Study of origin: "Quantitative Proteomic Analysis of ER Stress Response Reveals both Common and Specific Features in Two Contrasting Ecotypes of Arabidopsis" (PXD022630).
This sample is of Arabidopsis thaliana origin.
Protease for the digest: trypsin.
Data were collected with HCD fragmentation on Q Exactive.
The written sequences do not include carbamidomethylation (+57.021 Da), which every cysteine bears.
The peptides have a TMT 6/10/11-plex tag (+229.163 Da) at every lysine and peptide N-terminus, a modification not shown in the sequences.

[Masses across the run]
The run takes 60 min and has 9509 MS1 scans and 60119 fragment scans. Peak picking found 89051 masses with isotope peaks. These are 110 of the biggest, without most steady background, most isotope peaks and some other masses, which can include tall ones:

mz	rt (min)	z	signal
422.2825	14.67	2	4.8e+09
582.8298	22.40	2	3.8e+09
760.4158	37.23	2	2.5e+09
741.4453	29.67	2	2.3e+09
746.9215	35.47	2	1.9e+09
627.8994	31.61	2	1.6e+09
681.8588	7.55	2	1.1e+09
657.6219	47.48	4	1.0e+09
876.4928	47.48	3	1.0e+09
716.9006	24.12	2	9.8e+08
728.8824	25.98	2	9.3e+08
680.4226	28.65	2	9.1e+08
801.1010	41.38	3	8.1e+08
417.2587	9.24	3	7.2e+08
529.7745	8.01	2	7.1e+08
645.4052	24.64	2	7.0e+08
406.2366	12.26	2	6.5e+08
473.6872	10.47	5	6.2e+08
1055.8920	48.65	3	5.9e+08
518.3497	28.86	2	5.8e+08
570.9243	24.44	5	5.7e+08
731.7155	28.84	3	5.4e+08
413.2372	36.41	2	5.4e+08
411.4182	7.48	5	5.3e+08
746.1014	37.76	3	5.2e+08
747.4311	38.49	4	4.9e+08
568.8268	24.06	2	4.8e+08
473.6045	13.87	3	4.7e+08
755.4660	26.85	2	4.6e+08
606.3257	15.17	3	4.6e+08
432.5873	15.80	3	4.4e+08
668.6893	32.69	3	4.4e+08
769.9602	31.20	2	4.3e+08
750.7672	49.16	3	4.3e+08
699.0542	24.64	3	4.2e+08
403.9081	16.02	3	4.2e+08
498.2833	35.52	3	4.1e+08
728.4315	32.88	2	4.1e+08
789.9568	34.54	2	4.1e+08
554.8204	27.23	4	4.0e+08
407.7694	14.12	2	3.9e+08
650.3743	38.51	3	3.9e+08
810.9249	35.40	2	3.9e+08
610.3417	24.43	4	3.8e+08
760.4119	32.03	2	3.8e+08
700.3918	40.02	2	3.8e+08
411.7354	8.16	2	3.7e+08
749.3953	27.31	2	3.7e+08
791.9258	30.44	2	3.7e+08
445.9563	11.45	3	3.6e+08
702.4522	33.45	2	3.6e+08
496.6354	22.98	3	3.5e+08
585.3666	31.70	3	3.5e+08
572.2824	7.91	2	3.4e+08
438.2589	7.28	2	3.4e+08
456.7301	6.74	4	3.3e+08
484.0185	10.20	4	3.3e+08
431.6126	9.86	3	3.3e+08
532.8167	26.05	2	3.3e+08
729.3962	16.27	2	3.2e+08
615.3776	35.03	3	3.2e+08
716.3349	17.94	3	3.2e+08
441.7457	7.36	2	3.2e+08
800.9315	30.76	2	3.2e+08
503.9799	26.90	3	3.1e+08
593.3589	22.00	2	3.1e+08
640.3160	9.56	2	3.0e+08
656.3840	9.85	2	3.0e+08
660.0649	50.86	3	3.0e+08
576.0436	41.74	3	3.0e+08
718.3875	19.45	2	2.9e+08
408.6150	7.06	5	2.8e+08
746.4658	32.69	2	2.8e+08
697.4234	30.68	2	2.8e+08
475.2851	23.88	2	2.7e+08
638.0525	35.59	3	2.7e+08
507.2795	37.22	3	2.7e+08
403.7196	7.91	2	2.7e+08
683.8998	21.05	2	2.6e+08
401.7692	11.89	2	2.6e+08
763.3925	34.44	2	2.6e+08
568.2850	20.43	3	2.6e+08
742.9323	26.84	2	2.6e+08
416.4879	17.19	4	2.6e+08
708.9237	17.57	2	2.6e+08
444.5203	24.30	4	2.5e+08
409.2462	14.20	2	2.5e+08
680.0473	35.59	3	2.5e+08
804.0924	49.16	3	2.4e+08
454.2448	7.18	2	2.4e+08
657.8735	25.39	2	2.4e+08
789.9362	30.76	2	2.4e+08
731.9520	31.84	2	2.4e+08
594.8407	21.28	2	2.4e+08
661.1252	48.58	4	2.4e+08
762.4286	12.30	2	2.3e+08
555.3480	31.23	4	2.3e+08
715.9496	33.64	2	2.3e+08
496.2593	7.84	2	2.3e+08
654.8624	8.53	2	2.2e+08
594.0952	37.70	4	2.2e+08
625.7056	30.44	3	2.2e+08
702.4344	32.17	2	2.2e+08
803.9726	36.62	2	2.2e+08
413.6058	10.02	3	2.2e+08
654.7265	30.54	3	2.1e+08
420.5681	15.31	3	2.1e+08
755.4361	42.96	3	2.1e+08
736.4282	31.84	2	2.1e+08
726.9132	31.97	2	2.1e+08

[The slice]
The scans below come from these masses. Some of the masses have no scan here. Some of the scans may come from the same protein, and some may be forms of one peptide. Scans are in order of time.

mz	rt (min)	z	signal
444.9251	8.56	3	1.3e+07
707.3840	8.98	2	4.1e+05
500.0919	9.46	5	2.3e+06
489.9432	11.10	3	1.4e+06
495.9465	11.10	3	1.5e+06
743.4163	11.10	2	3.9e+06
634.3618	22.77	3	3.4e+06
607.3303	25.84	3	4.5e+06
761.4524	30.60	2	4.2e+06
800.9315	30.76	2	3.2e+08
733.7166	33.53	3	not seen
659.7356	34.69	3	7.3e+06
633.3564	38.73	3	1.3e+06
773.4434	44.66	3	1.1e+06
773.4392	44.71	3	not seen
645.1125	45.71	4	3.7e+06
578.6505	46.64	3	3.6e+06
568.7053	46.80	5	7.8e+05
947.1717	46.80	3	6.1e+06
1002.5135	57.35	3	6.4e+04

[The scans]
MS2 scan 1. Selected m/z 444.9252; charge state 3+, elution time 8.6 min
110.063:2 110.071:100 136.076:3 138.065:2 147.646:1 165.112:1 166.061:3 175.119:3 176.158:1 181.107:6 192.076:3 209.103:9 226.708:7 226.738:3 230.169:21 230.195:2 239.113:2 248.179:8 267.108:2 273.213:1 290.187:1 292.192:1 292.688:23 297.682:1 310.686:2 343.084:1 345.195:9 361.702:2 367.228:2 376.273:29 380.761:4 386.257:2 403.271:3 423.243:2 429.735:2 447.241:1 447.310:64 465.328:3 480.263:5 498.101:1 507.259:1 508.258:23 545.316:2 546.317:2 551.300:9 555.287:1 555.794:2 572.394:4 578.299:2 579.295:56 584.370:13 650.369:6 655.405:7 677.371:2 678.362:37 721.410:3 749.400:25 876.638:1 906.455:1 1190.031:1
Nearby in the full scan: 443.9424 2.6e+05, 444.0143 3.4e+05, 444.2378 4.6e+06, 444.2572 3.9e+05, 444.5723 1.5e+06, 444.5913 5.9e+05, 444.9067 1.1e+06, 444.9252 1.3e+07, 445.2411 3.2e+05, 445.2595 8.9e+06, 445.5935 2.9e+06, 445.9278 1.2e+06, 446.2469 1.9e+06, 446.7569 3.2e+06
Assignment: DYAVAHAK, probability 99%
Protein: L-ascorbate peroxidase S, chloroplastic/mitochondrial (APXS, Q42592)
Fragment assignments: Imm-H (110.071); Imm-Y (136.076); internal AH-CO (181.107); internal AH (209.103); tag ion (230.169); y3++ (292.688); b1 (345.195); y1 (376.273); y2 (447.310); a2 (480.263); b2 (508.258); a3 (551.300); b3 (579.295); y3 (584.370); a4 (650.369); y4 (655.405); b4 (678.362); a5 (721.410); b5 (749.400)

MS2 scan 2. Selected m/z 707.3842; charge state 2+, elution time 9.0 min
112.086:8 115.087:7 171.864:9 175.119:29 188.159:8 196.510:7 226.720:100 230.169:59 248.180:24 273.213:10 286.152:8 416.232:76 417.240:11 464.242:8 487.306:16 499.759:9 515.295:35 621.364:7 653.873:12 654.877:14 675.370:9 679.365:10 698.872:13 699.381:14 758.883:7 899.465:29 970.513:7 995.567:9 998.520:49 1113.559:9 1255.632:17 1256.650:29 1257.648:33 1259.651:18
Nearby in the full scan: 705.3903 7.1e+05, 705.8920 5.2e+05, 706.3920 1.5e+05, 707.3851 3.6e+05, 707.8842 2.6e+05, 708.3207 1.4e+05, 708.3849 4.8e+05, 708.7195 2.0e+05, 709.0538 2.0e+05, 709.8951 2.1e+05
Assignment: ADVPSNNAIQR, probability 99%
Protein: Uncharacterized protein F12P21.4 (F12P21.4, Q9C756)
Fragment assignments: Imm-R-NH3 (112.086); y1 (175.119); tag ion (230.169); a1 (273.213); y2-NH3 (286.152); b2 (416.232); b2 13C (417.240); y4 (487.306); y9++ (499.759); b3 (515.295); parent-NH3++ (698.872); b5 (699.381); y8 (899.465); a8 (970.513); b8 (998.520); y10 (1113.559)

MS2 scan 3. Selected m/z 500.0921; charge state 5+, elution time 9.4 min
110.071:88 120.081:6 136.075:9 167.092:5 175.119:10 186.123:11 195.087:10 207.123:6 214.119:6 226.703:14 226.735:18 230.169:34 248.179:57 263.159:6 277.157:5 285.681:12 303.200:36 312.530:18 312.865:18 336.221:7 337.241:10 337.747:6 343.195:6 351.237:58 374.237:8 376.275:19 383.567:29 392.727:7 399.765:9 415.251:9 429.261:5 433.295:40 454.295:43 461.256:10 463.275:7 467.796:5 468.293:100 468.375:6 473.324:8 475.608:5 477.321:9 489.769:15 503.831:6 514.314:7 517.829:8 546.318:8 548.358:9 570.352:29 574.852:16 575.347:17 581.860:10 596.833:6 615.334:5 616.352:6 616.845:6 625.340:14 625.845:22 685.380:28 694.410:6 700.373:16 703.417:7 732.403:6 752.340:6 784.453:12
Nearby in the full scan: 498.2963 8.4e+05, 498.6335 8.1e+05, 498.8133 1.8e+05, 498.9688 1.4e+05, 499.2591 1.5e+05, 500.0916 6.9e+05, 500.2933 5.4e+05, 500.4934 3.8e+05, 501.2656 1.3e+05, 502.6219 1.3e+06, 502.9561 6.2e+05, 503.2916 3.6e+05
Assignment: NKPHVNVGTIGHVDHGK, probability 99%
Protein: Elongation factor Tu, mitochondrial (TUFA, Q9ZT91)
Fragment assignments: Imm-H (110.071); internal GH-CO (167.092); internal VN-CO (186.123); internal GH (195.087); internal VN (214.119); tag ion (230.169); y3++ (285.681); b4+++ (312.530); b4+++ 13C (312.865); y4++ (343.195); b2++ (351.237); y1 (376.275); b6+++ (383.567); y5++ (392.727); b3++ (399.765); y2 (433.295); y6++ (461.256); b4++ (468.293); y7++ (489.769); b5++ (517.829); y8++ (546.318); y3 (570.352); b6++ (574.852); b6++ 13C (575.347); y9++ (596.833); y10++ (625.340); y4 (685.380); b9-H2O++ (694.410); b9++ (703.417); y5 (784.453)

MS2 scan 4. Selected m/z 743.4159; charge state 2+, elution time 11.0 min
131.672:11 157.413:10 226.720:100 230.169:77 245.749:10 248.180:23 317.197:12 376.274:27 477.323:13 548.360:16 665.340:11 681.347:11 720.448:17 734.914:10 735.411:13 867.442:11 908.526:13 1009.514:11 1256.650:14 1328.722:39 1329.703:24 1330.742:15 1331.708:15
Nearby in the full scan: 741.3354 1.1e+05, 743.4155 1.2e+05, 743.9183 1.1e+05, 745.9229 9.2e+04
Assignment: SFNSTTAATK, probability 99%
Protein: L-ascorbate peroxidase S, chloroplastic/mitochondrial (APXS, Q42592)
Fragment assignments: tag ion (230.169); b1 (317.197); y1 (376.274); y2 (477.323); y3 (548.360); b4 (665.340); y5 (720.448); parent-NH3++ (734.914); parent-NH3++ 13C (735.411); b6 (867.442); y7 (908.526); b8 (1009.514)

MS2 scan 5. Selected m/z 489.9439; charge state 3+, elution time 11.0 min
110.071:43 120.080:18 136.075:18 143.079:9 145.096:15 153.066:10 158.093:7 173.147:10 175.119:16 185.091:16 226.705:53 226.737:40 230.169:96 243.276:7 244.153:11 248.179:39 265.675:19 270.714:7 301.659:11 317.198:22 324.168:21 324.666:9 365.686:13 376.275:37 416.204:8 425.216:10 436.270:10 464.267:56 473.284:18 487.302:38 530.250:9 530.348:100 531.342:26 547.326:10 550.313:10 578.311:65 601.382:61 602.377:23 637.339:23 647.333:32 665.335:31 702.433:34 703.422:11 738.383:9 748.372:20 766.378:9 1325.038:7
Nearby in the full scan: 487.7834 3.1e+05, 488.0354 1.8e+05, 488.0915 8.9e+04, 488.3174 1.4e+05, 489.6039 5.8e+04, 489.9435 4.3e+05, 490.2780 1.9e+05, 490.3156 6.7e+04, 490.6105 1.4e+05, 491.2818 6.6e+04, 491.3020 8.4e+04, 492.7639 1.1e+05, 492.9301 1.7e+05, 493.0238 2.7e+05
Relative to scan 4, this peptide measures about 18.01 Da lighter. Shared peaks include scan 4's b1, b4 and y1. Moved by the same mass: scan 4's y3 to 530.348, y5 to 702.433.
Assignment: SFNSTTAAT(-h2o)K, probability 90%
Protein: L-ascorbate peroxidase S, chloroplastic/mitochondrial (APXS, Q42592)
Fragment assignments: Imm-F (120.080); internal AA (143.079); tag ion (230.169); y3++ (265.675); b1 (317.198); y1 (376.275); a2 (436.270); b2 (464.267); y3 (530.348); a3 (550.313); b3 (578.311); y4 (601.382); y4 13C (602.377); a4 (637.339); b4-H2O (647.333); b4 (665.335); y5 (702.433); a5 (738.383); b5-H2O (748.372); b5 (766.378)

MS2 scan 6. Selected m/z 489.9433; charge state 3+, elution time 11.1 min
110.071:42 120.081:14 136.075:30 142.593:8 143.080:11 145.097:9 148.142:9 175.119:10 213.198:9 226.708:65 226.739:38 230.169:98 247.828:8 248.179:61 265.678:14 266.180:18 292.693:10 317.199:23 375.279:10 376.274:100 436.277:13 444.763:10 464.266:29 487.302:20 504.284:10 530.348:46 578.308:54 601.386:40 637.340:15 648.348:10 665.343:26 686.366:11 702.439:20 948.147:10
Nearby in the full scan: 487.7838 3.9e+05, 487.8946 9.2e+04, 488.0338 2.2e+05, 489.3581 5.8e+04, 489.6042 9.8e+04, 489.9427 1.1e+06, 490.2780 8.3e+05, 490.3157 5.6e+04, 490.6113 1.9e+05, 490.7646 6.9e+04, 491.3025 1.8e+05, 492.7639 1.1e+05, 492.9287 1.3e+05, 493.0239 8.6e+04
The same precursor as scan 5 and at about the same time. Recurring here: that scan's b2, b3, b4, y1, y3, y3++, y4 and y5.
Assignment: SFNSTTAAT(-h2o)K, probability 90%
Protein: L-ascorbate peroxidase S, chloroplastic/mitochondrial (APXS, Q42592)
Fragment assignments: Imm-F (120.081); internal AA (143.080); tag ion (230.169); y3++ (265.678); b1 (317.199); y1 (376.274); a2 (436.277); b2 (464.266); y3 (530.348); b3 (578.308); y4 (601.386); a4 (637.340); b4 (665.343); y5 (702.439)

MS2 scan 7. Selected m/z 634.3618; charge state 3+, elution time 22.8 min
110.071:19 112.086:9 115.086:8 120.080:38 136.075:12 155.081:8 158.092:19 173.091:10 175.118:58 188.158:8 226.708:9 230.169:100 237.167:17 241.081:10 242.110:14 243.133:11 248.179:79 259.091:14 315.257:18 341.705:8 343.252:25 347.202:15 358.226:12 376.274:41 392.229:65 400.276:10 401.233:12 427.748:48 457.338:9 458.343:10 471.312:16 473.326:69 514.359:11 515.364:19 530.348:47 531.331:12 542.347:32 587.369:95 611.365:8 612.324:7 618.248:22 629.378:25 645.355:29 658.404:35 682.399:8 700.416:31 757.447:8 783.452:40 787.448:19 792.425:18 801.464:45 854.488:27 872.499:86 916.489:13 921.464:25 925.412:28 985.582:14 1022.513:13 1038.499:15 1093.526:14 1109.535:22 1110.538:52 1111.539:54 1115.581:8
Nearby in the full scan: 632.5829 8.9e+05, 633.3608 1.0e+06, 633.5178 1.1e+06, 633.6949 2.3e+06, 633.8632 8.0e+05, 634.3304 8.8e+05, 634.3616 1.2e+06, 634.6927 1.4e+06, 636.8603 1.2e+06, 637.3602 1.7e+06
Assignment: QLASATAIEEAGGPK, probability 99%
Protein: L-ascorbate peroxidase S, chloroplastic/mitochondrial (APXS, Q42592)
Fragment assignments: internal GP (155.081); internal AT (173.091); tag ion (230.169); y2++ (237.167); internal EE-H2O (241.081); internal IE (243.133); internal EE (259.091); b1 (358.226); y1 (376.274); b2 (471.312); y2 (473.326); y3 (530.348); b3 (542.347); y4 (587.369); b4-H2O (611.365); b4 (629.378); y5 (658.404); b5-H2O (682.399); b5 (700.416); b6-H2O (783.452); y6 (787.448); b6 (801.464); b7-H2O (854.488); b7 (872.499); y7 (916.489); b8 (985.582)

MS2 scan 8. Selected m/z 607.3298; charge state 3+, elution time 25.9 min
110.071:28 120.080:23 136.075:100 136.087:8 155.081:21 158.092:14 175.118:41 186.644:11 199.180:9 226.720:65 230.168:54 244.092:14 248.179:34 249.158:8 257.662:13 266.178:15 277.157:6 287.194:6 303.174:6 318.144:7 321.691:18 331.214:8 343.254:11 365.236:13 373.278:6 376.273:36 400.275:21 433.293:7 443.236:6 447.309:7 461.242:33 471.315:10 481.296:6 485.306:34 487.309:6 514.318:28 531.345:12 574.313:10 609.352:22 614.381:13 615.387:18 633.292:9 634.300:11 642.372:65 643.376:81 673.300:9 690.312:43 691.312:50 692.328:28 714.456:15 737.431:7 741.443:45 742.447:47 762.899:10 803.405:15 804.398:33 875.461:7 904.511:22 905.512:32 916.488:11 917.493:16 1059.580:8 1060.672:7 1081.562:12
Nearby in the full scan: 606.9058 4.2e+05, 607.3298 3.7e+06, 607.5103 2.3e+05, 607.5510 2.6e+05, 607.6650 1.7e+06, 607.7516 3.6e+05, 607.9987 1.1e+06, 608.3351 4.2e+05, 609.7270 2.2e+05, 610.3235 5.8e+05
Assignment: GINQVYIIGGDGTQR, probability 99%
Protein: ATP-dependent 6-phosphofructokinase 7 (PFK7, Q9C5J7) (or a close relative)
Fragment assignments: Imm-Y (136.075); y1-NH3 (158.092); y1 (175.118); tag ion (230.168); b1 (287.194); y2 (303.174); b2 (400.275); y4-H2O (443.236); y4 (461.242); b3 (514.318); a4 (614.381); y6 (633.292); b4 (642.372); y7-NH3 (673.300); y7 (690.312); b5 (741.443); y8 (803.405); b6 (904.511); y9 (916.488)

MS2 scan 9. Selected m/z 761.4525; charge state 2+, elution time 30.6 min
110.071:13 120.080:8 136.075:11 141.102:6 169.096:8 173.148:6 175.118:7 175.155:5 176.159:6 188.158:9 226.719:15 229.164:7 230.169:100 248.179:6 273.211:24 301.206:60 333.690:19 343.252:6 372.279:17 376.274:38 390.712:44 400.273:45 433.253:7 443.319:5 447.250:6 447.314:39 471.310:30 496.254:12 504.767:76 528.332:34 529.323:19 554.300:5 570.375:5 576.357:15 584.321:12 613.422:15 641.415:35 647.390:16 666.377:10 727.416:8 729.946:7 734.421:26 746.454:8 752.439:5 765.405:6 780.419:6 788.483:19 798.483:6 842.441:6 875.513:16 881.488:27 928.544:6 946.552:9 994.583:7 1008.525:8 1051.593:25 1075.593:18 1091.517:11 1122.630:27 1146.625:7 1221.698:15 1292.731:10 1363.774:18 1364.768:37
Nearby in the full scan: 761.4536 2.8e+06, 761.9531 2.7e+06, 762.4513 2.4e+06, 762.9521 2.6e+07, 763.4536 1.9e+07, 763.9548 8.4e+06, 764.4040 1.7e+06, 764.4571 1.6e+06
Assignment: AVAGLFSAEAK, probability 99%
Protein: Phospholipid:diacylglycerol acyltransferase 1 (PDAT1, Q9FNA9)
Fragment assignments: Imm-F (120.080); tag ion (230.169); a1 (273.211); b1 (301.206); a2 (372.279); y1 (376.274); b2 (400.273); a3 (443.319); y2 (447.314); b3 (471.310); b4 (528.332); y3 (576.357); a5 (613.422); b5 (641.415); y4 (647.390); y5 (734.421); b6 (788.483); b7 (875.513); y6 (881.488); b8-H2O (928.544); b8 (946.552); y8 (1051.593); b9 (1075.593); y9 (1122.630); b10 (1146.625); y10 (1221.698)

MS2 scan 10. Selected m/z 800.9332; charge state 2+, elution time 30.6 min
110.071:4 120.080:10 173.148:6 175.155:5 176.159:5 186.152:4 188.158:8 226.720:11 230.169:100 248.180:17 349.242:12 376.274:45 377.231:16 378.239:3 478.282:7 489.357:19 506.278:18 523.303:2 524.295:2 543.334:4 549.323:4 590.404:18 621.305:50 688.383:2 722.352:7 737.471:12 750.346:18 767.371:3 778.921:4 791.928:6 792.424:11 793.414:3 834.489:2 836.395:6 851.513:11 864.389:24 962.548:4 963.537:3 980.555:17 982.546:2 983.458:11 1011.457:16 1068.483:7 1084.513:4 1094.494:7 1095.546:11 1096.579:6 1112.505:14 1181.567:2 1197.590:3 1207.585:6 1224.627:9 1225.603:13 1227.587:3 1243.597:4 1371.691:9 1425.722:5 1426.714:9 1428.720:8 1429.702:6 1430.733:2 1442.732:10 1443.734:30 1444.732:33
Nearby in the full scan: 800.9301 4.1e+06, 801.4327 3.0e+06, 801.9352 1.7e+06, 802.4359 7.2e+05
Assignment: FEDENFTLK, probability 99%
Protein: Peptidyl-prolyl cis-trans isomerase CYP20-3, chloroplastic (CYP20-3, P34791)
Fragment assignments: Imm-F (120.080); tag ion (230.169); a1 (349.242); y1 (376.274); a2 (478.282); y2 (489.357); b2 (506.278); y3 (590.404); b3 (621.305); a4 (722.352); y4 (737.471); b4 (750.346); parent-H2O++ (791.928); parent-NH3++ (792.424); y5-NH3 (834.489); a5 (836.395); y5 (851.513); b5 (864.389); y6-H2O (962.548); y6-NH3 (963.537); y6 (980.555); a6 (983.458); b6 (1011.457); a7 (1084.513); b7-H2O (1094.494); b7 (1112.505); b8-H2O (1207.585); y8 (1224.627)

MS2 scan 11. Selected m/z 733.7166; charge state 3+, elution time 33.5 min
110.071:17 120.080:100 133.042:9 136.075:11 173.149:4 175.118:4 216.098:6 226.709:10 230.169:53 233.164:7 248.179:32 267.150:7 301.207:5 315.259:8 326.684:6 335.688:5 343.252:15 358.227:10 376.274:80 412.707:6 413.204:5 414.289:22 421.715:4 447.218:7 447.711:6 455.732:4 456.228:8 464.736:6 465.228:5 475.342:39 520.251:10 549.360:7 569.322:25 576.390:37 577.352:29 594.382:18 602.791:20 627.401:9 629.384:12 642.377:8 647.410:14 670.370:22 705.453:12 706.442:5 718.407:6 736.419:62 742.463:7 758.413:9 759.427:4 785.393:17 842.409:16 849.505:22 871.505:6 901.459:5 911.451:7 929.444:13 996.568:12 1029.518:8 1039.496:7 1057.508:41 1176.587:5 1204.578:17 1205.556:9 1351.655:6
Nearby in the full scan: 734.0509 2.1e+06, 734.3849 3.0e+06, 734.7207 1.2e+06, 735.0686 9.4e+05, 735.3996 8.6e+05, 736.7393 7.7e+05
Assignment: AGPNTNGSQFFICTVK, probability 90%
Protein: Peptidyl-prolyl cis-trans isomerase CYP20-3, chloroplastic (CYP20-3, P34791)
Fragment assignments: Imm-F (120.080); Imm-C(cam) (133.042); internal NT (216.098); tag ion (230.169); b1 (301.207); b2 (358.227); y1 (376.274); y2 (475.342); b4 (569.322); y3 (576.390); a5 (642.377); b5 (670.370); y4-H2O (718.407); y4 (736.419); y5 (849.505); y6 (996.568); b9-NH3 (1039.496)

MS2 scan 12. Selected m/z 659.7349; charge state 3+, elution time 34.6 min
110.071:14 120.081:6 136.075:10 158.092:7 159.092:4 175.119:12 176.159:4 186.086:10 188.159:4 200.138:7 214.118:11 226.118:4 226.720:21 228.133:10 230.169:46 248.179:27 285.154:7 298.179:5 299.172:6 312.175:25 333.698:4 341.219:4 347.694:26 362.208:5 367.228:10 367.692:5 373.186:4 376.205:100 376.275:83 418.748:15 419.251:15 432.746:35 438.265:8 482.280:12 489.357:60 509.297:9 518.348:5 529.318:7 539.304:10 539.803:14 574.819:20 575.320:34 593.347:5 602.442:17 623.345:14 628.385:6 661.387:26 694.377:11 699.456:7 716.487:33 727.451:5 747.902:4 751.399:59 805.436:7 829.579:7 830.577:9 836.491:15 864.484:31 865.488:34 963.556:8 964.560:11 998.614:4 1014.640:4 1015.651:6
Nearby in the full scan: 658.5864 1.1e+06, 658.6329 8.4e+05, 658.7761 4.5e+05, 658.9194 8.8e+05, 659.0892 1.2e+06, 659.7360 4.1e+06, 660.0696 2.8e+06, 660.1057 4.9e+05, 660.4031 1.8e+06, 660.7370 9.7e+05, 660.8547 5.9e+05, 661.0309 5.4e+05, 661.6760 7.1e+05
Assignment: HAANAGLVNALNLIK, probability 99%
Protein: L-ascorbate peroxidase S, chloroplastic/mitochondrial (APXS, Q42592)
Fragment assignments: Imm-H (110.071); internal AN-CO (158.092); internal AN (186.086); internal LN-CO (200.138); internal VN (214.118); internal LN (228.133); tag ion (230.169); internal VNA (285.154); internal NAL (299.172); b4++ (312.175); internal LNL (341.219); b5++ (347.694); b1 (367.228); b6-NH3++ (367.692); b6++ (376.205); y1 (376.275); b7++ (432.746); b2 (438.265); b8++ (482.280); y2 (489.357); b3 (509.297); b9++ (539.304); b10++ (574.819); y3 (602.442); b4 (623.345); b5 (694.377); y4-NH3 (699.456); y4 (716.487); b6 (751.399); a7 (836.491); b7 (864.484); b7 13C (865.488); b8 (963.556); y7 (1014.640)

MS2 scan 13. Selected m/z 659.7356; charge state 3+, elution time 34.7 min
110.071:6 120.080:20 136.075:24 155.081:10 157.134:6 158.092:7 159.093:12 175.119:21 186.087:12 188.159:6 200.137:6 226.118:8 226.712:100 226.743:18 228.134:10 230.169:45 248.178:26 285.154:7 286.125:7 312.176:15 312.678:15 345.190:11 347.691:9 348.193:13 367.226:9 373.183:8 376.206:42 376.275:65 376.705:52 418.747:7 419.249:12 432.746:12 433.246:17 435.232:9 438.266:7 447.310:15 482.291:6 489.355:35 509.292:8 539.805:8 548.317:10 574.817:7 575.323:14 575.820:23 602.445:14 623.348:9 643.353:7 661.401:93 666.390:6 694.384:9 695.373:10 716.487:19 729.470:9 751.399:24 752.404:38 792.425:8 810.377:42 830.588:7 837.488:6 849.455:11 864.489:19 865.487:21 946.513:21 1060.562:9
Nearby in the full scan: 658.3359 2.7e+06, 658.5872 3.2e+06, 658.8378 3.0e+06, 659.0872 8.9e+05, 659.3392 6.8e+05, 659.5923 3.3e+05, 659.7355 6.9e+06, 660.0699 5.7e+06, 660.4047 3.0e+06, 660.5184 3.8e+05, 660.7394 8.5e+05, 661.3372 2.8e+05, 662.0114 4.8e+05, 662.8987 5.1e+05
Same precursor as scan 12 and at about the same time. Shared peaks include that scan's b7, b7++, b8++, b10++, y1, y2, y3 and y4.
Assignment: HAANAGLVNALNLIK, probability 99%
Protein: L-ascorbate peroxidase S, chloroplastic/mitochondrial (APXS, Q42592)
Fragment assignments: Imm-H (110.071); tag ion (230.169); internal VNA (285.154); b4++ (312.176); b5++ (347.691); b1 (367.226); b6++ (376.206); y1 (376.275); b7++ (432.746); b2 (438.266); b8++ (482.291); y2 (489.355); b3 (509.292); b10++ (574.817); y3 (602.445); b4 (623.348); a5 (666.390); b5 (694.384); y4 (716.487); b6 (751.399); b7 (864.489); b7 13C (865.487); b8-NH3 (946.513); b9-NH3 (1060.562)

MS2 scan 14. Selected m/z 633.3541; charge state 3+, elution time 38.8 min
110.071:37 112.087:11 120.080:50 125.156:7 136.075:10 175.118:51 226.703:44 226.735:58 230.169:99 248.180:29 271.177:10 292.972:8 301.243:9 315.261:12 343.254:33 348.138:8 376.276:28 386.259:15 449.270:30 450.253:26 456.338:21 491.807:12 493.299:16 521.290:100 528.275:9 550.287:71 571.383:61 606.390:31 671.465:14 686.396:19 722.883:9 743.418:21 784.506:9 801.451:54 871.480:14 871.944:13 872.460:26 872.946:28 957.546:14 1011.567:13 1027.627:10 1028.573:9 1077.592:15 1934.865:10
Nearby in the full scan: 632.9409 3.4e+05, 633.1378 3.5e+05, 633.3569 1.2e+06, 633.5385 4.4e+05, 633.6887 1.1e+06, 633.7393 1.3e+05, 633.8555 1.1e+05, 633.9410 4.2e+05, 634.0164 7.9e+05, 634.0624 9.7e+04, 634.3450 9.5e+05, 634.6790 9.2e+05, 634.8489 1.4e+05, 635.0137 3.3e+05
Assignment: ILDN(deam)GQAGDNVGLLLR, probability 98%
Protein: Elongation factor Tu, mitochondrial (TUFA, Q9ZT91)
Fragment assignments: Imm-R-NH3 (112.087); y1 (175.118); tag ion (230.169); y2-NH3 (271.177); a1 (315.261); b1 (343.254); b2 (456.338); b3 (571.383); b4 (686.396); b5 (743.418); y7 (784.506); b6 (871.480); y10 (1027.627)

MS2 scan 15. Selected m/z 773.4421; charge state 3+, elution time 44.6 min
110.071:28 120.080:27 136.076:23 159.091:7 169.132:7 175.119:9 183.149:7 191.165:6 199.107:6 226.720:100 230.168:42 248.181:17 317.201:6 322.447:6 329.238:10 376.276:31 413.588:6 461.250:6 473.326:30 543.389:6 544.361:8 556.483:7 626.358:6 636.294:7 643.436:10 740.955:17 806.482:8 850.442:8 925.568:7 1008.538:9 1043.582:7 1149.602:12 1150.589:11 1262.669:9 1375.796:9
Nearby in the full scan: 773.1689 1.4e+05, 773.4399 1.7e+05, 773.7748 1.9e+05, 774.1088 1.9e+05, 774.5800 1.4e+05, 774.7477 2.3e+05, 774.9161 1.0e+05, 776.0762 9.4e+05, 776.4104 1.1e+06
Assignment: VYTAGEAIDLLHYVAPK, probability 99%
Protein: Phospholipid:diacylglycerol acyltransferase 1 (PDAT1, Q9FNA9)
Fragment assignments: Imm-H (110.071); Imm-Y (136.076); tag ion (230.168); b1 (329.238); y1 (376.276); y2 (473.326); y3 (544.361); y4 (643.436); y5 (806.482); b6 (850.442); b9 (1149.602); b9 13C (1150.589); b10 (1262.669); b11 (1375.796)

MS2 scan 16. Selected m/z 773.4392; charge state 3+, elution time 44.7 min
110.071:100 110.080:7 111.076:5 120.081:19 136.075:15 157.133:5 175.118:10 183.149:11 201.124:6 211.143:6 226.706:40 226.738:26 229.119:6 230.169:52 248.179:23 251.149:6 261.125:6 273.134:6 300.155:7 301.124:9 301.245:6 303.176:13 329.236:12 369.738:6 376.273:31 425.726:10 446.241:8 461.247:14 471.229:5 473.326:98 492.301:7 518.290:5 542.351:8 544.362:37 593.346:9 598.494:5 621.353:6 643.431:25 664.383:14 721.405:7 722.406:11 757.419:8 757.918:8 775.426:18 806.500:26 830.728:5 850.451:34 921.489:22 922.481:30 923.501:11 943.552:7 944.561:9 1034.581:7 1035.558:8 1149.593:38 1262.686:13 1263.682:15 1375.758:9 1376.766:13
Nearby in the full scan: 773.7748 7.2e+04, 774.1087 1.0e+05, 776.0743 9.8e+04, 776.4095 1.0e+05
Same precursor as scan 15 and at about the same time. The peaks in common include scan 15's b6, b9, b10, y1, y2, y3, y4 and y5.
Assignment: VYTAGEAIDLLHYVAPK, probability 99%
Protein: Phospholipid:diacylglycerol acyltransferase 1 (PDAT1, Q9FNA9)
Fragment assignments: Imm-H (110.071); Imm-H 13C (111.076); Imm-Y (136.075); internal ID-CO (201.124); internal ID (229.119); tag ion (230.169); internal LH (251.149); internal HY-CO (273.134); internal AID (300.155); internal HY (301.124); a1 (301.245); b1 (329.236); y1 (376.273); internal HYVA (471.229); y2 (473.326); b2 (492.301); y3 (544.362); b3 (593.346); y4 (643.431); b4 (664.383); b5 (721.405); y5 (806.500); b6 (850.451); b7 (921.489); b15++ (923.501); y6 (943.552); b9 (1149.593); b10 (1262.686); b10 13C (1263.682); b11 (1375.758); b11 13C (1376.766)

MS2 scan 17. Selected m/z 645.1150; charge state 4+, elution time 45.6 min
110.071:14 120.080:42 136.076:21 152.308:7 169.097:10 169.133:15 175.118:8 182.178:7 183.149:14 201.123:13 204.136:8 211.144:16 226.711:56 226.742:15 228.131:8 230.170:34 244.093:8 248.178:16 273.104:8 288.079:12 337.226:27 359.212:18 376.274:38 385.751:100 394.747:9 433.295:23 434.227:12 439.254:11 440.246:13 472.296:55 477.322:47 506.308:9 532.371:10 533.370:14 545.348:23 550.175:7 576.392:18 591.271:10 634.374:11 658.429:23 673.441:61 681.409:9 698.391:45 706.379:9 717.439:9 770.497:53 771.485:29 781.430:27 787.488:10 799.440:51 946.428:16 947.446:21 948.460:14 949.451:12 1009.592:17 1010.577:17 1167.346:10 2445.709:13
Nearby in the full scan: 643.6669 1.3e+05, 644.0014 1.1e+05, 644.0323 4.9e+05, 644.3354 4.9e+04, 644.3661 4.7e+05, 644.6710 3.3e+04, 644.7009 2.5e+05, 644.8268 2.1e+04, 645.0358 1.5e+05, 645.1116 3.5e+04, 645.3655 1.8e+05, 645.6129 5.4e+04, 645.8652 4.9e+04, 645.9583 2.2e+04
Assignment: ELPETPLLDDGAVDIPPVTK, probability 99%
Protein: ATP-dependent 6-phosphofructokinase 7 (PFK7, Q9C5J7)
Fragment assignments: internal LP-CO (183.149); internal VT (201.123); internal LP (211.144); internal GAV (228.131); tag ion (230.170); internal DGA (244.093); internal DDG (288.079); y4++ (337.226); b1 (359.212); y1 (376.274); y5++ (385.751); internal PLLD (439.254); b2 (472.296); y2 (477.322); y3 (576.392); y4 (673.441); b4 (698.391); y5 (770.497); b5-H2O (781.430); b5 (799.440)

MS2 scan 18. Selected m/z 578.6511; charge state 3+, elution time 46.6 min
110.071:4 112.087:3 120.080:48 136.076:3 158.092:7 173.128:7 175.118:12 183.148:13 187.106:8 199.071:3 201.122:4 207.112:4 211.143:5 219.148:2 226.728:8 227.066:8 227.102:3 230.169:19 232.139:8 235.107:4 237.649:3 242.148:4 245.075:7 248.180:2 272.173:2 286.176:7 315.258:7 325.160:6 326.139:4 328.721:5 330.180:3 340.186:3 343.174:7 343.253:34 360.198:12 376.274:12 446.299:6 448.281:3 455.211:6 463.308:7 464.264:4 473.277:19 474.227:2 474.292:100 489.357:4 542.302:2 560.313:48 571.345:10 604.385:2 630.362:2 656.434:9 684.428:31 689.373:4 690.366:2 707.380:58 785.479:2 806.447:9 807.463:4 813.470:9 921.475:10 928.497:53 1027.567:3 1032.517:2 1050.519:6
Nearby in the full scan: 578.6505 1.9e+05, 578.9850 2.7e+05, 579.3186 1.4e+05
Assignment: LMPIEDVFSIQGR, probability 99%
Protein: Elongation factor Tu, mitochondrial (TUFA, Q9ZT91)
Fragment assignments: Imm-R-NH3 (112.087); Imm-F (120.080); y1-NH3 (158.092); internal SI-CO (173.128); y1 (175.118); internal PI-CO (183.148); internal SI (201.122); internal FS-CO (207.112); internal PI (211.143); internal ED-H2O (227.066); tag ion (230.169); y2 (232.139); internal FS (235.107); internal IQ (242.148); internal ED (245.075); a1 (315.258); internal PIE (340.186); y3-NH3 (343.174); b1 (343.253); y3 (360.198); a2 (446.299); internal PIED (455.211); y4 (473.277); b2 (474.292); y5-H2O (542.302); y5 (560.313); b3 (571.345); a4 (656.434); b4 (684.428); y6-H2O (689.373); y6-H2O 13C (690.366); y6 (707.380); a5 (785.479); y7 (806.447); y7 13C (807.463); b5 (813.470); y8 (921.475); b6 (928.497); b7 (1027.567); y9 (1050.519)

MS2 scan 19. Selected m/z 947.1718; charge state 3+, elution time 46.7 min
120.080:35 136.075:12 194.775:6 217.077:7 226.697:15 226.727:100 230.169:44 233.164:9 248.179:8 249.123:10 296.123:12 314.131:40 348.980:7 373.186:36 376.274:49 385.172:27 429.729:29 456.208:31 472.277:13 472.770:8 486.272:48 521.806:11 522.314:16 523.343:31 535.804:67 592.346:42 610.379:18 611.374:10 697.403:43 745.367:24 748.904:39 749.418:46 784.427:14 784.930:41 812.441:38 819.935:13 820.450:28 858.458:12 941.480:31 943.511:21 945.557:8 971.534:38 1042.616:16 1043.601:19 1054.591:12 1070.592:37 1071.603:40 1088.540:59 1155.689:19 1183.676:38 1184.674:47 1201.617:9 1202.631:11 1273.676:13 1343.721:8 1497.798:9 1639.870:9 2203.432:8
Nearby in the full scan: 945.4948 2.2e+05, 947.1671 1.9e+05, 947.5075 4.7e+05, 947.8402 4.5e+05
Assignment: RDEDLLVLPTDAAIFEDSSFK, probability 99%
Protein: L-ascorbate peroxidase S, chloroplastic/mitochondrial (APXS, Q42592)
Fragment assignments: Imm-F (120.080); internal TD (217.077); tag ion (230.169); internal PTD-H2O (296.123); internal PTD (314.131); b4++ (373.186); y1 (376.274); internal PTDA (385.172); b5++ (429.729); internal PTDAA (456.208); b6++ (486.272); y2 (523.343); b7++ (535.804); b8++ (592.346); y3 (610.379); y3 13C (611.374); y4 (697.403); b4 (745.367); b11++ (748.904); b11++ 13C (749.418); b12++ (784.427); y5 (812.441); b13++ (819.935); b5 (858.458); y6 (941.480); b6 (971.534); a7 (1042.616); b7 (1070.592); b7 13C (1071.603); y7 (1088.540); a8 (1155.689); b8 (1183.676); b8 13C (1184.674); y8 (1201.617); y8 13C (1202.631); y10 (1343.721)

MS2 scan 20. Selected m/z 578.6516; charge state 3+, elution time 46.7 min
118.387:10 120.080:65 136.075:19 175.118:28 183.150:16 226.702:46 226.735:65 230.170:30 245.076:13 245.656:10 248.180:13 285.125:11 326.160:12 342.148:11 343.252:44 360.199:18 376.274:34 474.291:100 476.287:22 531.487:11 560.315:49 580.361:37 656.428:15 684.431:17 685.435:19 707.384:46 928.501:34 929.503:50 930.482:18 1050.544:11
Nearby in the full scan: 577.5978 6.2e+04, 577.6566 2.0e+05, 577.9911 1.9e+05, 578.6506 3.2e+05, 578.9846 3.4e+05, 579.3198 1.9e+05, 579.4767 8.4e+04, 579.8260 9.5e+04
The same precursor as scan 18 and at about the same time. The peaks in common include scan 18's b1, b2, b4, b6, y1, y3, y5 and y6.
Assignment: LMPIEDVFSIQGR, probability 99%
Protein: Elongation factor Tu, mitochondrial (TUFA, Q9ZT91)
Fragment assignments: Imm-F (120.080); y1 (175.118); tag ion (230.170); internal ED (245.076); b1 (343.252); y3 (360.199); b2 (474.291); y5 (560.315); a4 (656.428); b4 (684.431); y6 (707.384); b6 (928.501)

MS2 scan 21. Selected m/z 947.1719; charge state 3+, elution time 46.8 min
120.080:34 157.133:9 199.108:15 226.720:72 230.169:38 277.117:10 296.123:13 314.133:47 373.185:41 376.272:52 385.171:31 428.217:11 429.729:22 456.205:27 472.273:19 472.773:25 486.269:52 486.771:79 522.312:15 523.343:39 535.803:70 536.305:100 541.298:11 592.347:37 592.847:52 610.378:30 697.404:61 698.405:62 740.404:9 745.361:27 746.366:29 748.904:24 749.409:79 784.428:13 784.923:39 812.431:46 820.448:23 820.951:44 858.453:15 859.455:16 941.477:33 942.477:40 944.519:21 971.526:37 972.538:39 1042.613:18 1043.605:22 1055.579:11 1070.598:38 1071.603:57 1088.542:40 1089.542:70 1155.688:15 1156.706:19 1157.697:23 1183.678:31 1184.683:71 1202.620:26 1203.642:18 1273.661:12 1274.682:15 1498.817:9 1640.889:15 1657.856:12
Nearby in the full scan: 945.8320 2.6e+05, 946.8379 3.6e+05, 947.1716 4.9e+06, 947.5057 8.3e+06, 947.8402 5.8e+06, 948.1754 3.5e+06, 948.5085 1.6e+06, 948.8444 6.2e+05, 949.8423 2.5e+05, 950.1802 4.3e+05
Same precursor as scan 19 and at about the same time. The peaks in common include scan 19's b12++, y1, y2, y3, y4, y5, y6 and y7.
Assignment: RDEDLLVLPTDAAIFEDSSFK, probability 99%
Protein: L-ascorbate peroxidase S, chloroplastic/mitochondrial (APXS, Q42592)
Fragment assignments: Imm-F (120.080); tag ion (230.169); internal PTD-H2O (296.123); internal PTD (314.133); b4++ (373.185); y1 (376.272); internal PTDA (385.171); b5++ (429.729); internal PTDAA (456.205); b6++ (486.269); y2 (523.343); b7++ (535.803); b8++ (592.347); b8++ 13C (592.847); y3 (610.378); y4 (697.404); b11-NH3++ (740.404); b4 (745.361); b11++ (748.904); b12++ (784.428); y5 (812.431); b5 (858.453); b5 13C (859.455); y6 (941.477); b6 (971.526); b6 13C (972.538); a7 (1042.613); a7 13C (1043.605); b7 (1070.598); y7 (1088.542); a8 (1155.688); a8 13C (1156.706); a8 13C2 (1157.697); b8 (1183.678)

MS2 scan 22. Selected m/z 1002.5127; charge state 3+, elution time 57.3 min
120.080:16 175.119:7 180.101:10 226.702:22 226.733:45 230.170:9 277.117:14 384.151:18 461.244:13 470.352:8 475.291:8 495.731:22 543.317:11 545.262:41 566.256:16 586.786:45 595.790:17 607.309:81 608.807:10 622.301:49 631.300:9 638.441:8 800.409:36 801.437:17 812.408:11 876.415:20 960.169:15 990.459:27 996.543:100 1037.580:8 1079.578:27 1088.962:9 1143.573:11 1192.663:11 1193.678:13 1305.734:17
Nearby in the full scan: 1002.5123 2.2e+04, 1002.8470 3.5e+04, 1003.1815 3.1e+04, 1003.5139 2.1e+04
Assignment: M(ox)VMPGDNVTAVFELIM(ox)PVPLETGQR, probability 65%; else MVM(ox)PGDNVTAVFELIM(ox)PVPLETGQR, probability 20%
Positional isomers that this scan does not fully resolve.
Protein: Elongation factor Tu, mitochondrial (TUFA, Q9ZT91)
Fragment assignments (top candidate): Imm-F (120.080); y1 (175.119); tag ion (230.170); internal PGDN (384.151); y4 (461.244); b3-CH4SO (543.317); b3 (607.309); y7 (800.409); b6-CH4SO (812.408); b6 (876.415); b7 (990.459); y9 (996.543); y10-CH4SO (1079.578); y10 (1143.573); y11-CH4SO (1192.663); y11-CH4SO 13C (1193.678); y12-CH4SO (1305.734)

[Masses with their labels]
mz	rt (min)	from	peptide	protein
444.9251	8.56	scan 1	DYAVAHAK	APXS
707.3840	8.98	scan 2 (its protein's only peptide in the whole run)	ADVPSNNAIQR	F12P21.4 (rests on one peptide)
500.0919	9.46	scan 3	NKPHVNVGTIGHVDHGK	TUFA
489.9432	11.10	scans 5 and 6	SFNSTTAAT(-h2o)K	APXS
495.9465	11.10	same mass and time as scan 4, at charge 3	SFNSTTAATK	APXS
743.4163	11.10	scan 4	SFNSTTAATK	APXS
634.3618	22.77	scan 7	QLASATAIEEAGGPK	APXS
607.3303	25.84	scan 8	GINQVYIIGGDGTQR	PFK7 (or a close relative)
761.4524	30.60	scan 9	AVAGLFSAEAK	PDAT1
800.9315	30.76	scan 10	FEDENFTLK	CYP20-3
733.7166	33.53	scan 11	AGPNTNGSQFFICTVK	CYP20-3
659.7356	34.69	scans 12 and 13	HAANAGLVNALNLIK	APXS
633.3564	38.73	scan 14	ILDN(deam)GQAGDNVGLLLR	TUFA
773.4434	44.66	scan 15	VYTAGEAIDLLHYVAPK	PDAT1
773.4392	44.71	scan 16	VYTAGEAIDLLHYVAPK	PDAT1
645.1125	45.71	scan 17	ELPETPLLDDGAVDIPPVTK	PFK7
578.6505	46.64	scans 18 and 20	LMPIEDVFSIQGR	TUFA
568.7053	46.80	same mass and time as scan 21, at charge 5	RDEDLLVLPTDAAIFEDSSFK	APXS
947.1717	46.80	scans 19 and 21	RDEDLLVLPTDAAIFEDSSFK	APXS
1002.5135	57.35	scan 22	M(ox)VMPGDNVTAVFELIM(ox)PVPLETGQR (site uncertain)	TUFA

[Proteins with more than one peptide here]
- Scans 1, 4, 5, 6, 7, 12, 13, 19 and 21: 5 peptides of L-ascorbate peroxidase S, chloroplastic/mitochondrial (APXS, Q42592). These scans cover residues 89-98, 163-177, 193-207, 313-333 and 349-356 of its 372 residues.
- Scans 3, 14, 18, 20 and 22: 4 peptides of Elongation factor Tu, mitochondrial (TUFA, Q9ZT91). These scans cover residues 64-80, 269-281, 325-340 and 410-434 of its 454 residues.
- Scans 8 and 17: 2 peptides of ATP-dependent 6-phosphofructokinase 7 (PFK7, Q9C5J7). These scans cover residues 180-194 and 462-481 of its 485 residues. 1 of the peptides could also come from a close relative.
- Scans 9, 15 and 16: 2 peptides of Phospholipid:diacylglycerol acyltransferase 1 (PDAT1, Q9FNA9). These scans cover residues 302-312 and 460-476 of its 671 residues.
- Scans 10 and 11: 2 peptides of Peptidyl-prolyl cis-trans isomerase CYP20-3, chloroplastic (CYP20-3, P34791). These scans cover residues 174-182 and 194-209 of its 260 residues.